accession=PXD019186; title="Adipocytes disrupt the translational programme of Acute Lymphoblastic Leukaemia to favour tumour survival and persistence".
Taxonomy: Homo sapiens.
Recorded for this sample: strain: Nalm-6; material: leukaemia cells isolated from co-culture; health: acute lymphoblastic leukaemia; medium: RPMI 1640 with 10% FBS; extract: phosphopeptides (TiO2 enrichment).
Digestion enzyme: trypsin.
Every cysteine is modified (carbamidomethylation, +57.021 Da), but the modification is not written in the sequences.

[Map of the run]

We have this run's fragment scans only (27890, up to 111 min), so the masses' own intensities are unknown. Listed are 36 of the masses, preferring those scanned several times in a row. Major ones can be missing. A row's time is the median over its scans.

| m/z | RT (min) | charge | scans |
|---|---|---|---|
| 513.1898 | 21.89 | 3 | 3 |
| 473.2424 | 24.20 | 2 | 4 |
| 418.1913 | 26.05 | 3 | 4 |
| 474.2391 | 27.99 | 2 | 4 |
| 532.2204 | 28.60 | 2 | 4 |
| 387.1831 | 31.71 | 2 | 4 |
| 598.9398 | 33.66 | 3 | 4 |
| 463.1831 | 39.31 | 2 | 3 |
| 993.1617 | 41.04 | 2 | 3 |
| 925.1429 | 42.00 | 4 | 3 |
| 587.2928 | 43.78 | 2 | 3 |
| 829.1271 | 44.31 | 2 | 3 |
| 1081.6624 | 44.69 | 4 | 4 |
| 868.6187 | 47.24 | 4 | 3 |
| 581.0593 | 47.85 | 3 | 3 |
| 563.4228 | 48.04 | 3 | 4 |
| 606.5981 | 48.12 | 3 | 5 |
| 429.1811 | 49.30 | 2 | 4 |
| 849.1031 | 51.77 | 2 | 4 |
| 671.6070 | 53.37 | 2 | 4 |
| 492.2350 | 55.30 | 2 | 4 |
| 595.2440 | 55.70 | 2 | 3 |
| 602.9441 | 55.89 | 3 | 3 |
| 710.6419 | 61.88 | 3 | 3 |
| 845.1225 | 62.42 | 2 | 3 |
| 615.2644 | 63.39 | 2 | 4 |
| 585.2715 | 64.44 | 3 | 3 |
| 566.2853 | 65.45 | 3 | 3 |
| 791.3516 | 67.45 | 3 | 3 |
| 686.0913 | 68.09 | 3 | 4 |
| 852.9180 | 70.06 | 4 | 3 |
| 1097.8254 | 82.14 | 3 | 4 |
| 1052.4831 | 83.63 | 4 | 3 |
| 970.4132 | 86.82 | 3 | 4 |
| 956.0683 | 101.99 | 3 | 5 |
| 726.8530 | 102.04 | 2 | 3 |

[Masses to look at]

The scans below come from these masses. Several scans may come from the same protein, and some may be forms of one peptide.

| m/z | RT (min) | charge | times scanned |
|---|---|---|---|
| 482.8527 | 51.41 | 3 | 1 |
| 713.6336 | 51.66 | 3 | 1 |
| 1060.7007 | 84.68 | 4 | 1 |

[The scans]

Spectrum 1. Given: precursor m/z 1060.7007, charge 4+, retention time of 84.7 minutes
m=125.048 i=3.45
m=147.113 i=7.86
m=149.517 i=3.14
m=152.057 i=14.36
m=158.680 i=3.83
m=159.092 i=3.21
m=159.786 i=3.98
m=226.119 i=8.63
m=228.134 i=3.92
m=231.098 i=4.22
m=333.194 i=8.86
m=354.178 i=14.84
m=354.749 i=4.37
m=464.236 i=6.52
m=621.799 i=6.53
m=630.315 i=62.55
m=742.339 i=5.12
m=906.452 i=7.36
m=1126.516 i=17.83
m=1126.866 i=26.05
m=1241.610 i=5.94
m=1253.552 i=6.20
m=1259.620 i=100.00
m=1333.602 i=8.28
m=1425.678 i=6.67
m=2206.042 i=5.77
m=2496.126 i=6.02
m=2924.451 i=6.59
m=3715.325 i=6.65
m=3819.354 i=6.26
Potential peptides:
  YGTELNQGDM[Oxidation]KPPS[Phospho]YDSDEGNETEVQPQQNSQLMWK (0.20)
  YGTELNQGDM[Oxidation]KPPSYDS[Phospho]DEGNETEVQPQQNSQLMWK (0.20)
  YGTELNQGDM[Oxidation]KPPSYDSDEGNET[Phospho]EVQPQQNSQLMWK (0.10)
  YGTELNQGDM[Oxidation]KPPSY[Phospho]DSDEGNETEVQPQQNSQLMWK (0.05)
The peaks do not settle the modification site.
Protein: Striatin (STRN, O43815), if the peptide is right
Explained peaks, taking the likeliest candidate:
147.11,y1
159.09,immonium W
226.12,int(QP)
228.13,int(LN)
231.10,int(TE)
333.19,y2
354.18,int(QPQ)
464.24,y3
621.80,y10-NH3++
630.32,y10++
906.45,y7
1241.61,y10-H2O
1253.55,b11
1259.62,y10

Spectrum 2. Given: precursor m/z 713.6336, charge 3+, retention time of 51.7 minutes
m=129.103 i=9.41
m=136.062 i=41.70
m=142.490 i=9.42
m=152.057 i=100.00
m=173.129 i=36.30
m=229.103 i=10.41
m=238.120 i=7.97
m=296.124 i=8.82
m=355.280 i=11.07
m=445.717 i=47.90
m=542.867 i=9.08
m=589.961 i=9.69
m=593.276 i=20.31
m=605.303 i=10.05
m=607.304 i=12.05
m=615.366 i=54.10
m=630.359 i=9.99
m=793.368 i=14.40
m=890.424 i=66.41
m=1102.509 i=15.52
Potential peptides:
  SLSDNGQPGT[Phospho]PDPADSGGTSAK (0.50)
Protein: Small subunit processome component 20 homolog (UTP20, O75691), if the peptide is right
Explained peaks:
129.10,y1-H2O
173.13,a2
445.72,y10++
593.28,y13-H3PO4++
607.30,y7
793.37,y9
890.42,y10
1102.51,y12

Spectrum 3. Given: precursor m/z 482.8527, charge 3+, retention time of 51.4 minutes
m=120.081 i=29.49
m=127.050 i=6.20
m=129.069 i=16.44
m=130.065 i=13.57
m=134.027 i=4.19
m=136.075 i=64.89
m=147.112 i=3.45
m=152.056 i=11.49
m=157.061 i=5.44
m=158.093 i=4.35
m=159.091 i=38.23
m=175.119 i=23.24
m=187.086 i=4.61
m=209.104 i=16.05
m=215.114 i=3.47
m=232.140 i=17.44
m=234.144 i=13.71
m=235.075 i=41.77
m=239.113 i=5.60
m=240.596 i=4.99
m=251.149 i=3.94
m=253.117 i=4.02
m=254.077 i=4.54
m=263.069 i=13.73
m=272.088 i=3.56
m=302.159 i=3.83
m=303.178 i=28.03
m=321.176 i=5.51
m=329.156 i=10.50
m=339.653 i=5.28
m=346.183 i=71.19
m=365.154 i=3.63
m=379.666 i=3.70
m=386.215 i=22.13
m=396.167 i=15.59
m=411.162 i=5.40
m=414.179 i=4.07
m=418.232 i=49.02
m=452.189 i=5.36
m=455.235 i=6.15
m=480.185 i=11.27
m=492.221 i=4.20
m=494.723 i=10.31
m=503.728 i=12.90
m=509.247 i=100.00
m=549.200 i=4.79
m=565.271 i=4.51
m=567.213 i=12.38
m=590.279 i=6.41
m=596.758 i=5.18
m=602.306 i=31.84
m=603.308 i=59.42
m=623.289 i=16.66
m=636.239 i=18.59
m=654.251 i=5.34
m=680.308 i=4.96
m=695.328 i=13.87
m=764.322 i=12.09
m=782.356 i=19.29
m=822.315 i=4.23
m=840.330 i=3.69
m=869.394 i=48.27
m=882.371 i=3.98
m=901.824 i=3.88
Potential peptides:
  S[Phospho]SDAHSSWYNGR (0.50)
  SS[Phospho]DAHSSWYNGR (0.45)
The peaks do not settle the modification site.
Protein: RNA-binding motif protein, X-linked 2 (RBMX2, Q9Y388)
Explained peaks, taking the likeliest candidate:
136.08,immonium Y
157.06,b2-H3PO4
158.09,y1-NH3
159.09,immonium W
175.12,y1
209.10,int(AH)
215.11,y2-NH3
232.14,y2
240.60,b5-H3PO4++
272.09,b3-H3PO4
329.16,y3-NH3
339.65,y5-NH3++
346.18,y3
411.16,int(SDAH)
480.19,b5-H3PO4
492.22,y4-NH3
494.72,y8-H2O++
503.73,y8++
509.25,y4
567.21,b6-H3PO4
596.76,y10++
654.25,b7-H3PO4
695.33,y5
782.36,y6
840.33,b8-H3PO4
869.39,y7

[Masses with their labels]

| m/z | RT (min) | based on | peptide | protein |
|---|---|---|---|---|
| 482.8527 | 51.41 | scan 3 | S[Phospho]SDAHSSWYNGR (site uncertain) | RBMX2 |
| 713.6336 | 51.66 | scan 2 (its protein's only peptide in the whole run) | SLSDNGQPGT[Phospho]PDPADSGGTSAK (uncertain) | UTP20, if the peptide is right (rests on one peptide) |
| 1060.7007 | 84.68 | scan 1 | YGTELNQGDM[Oxidation]KPPS[Phospho]YDSDEGNETEVQPQQNSQLMWK (only a guess) | STRN, if the peptide is right |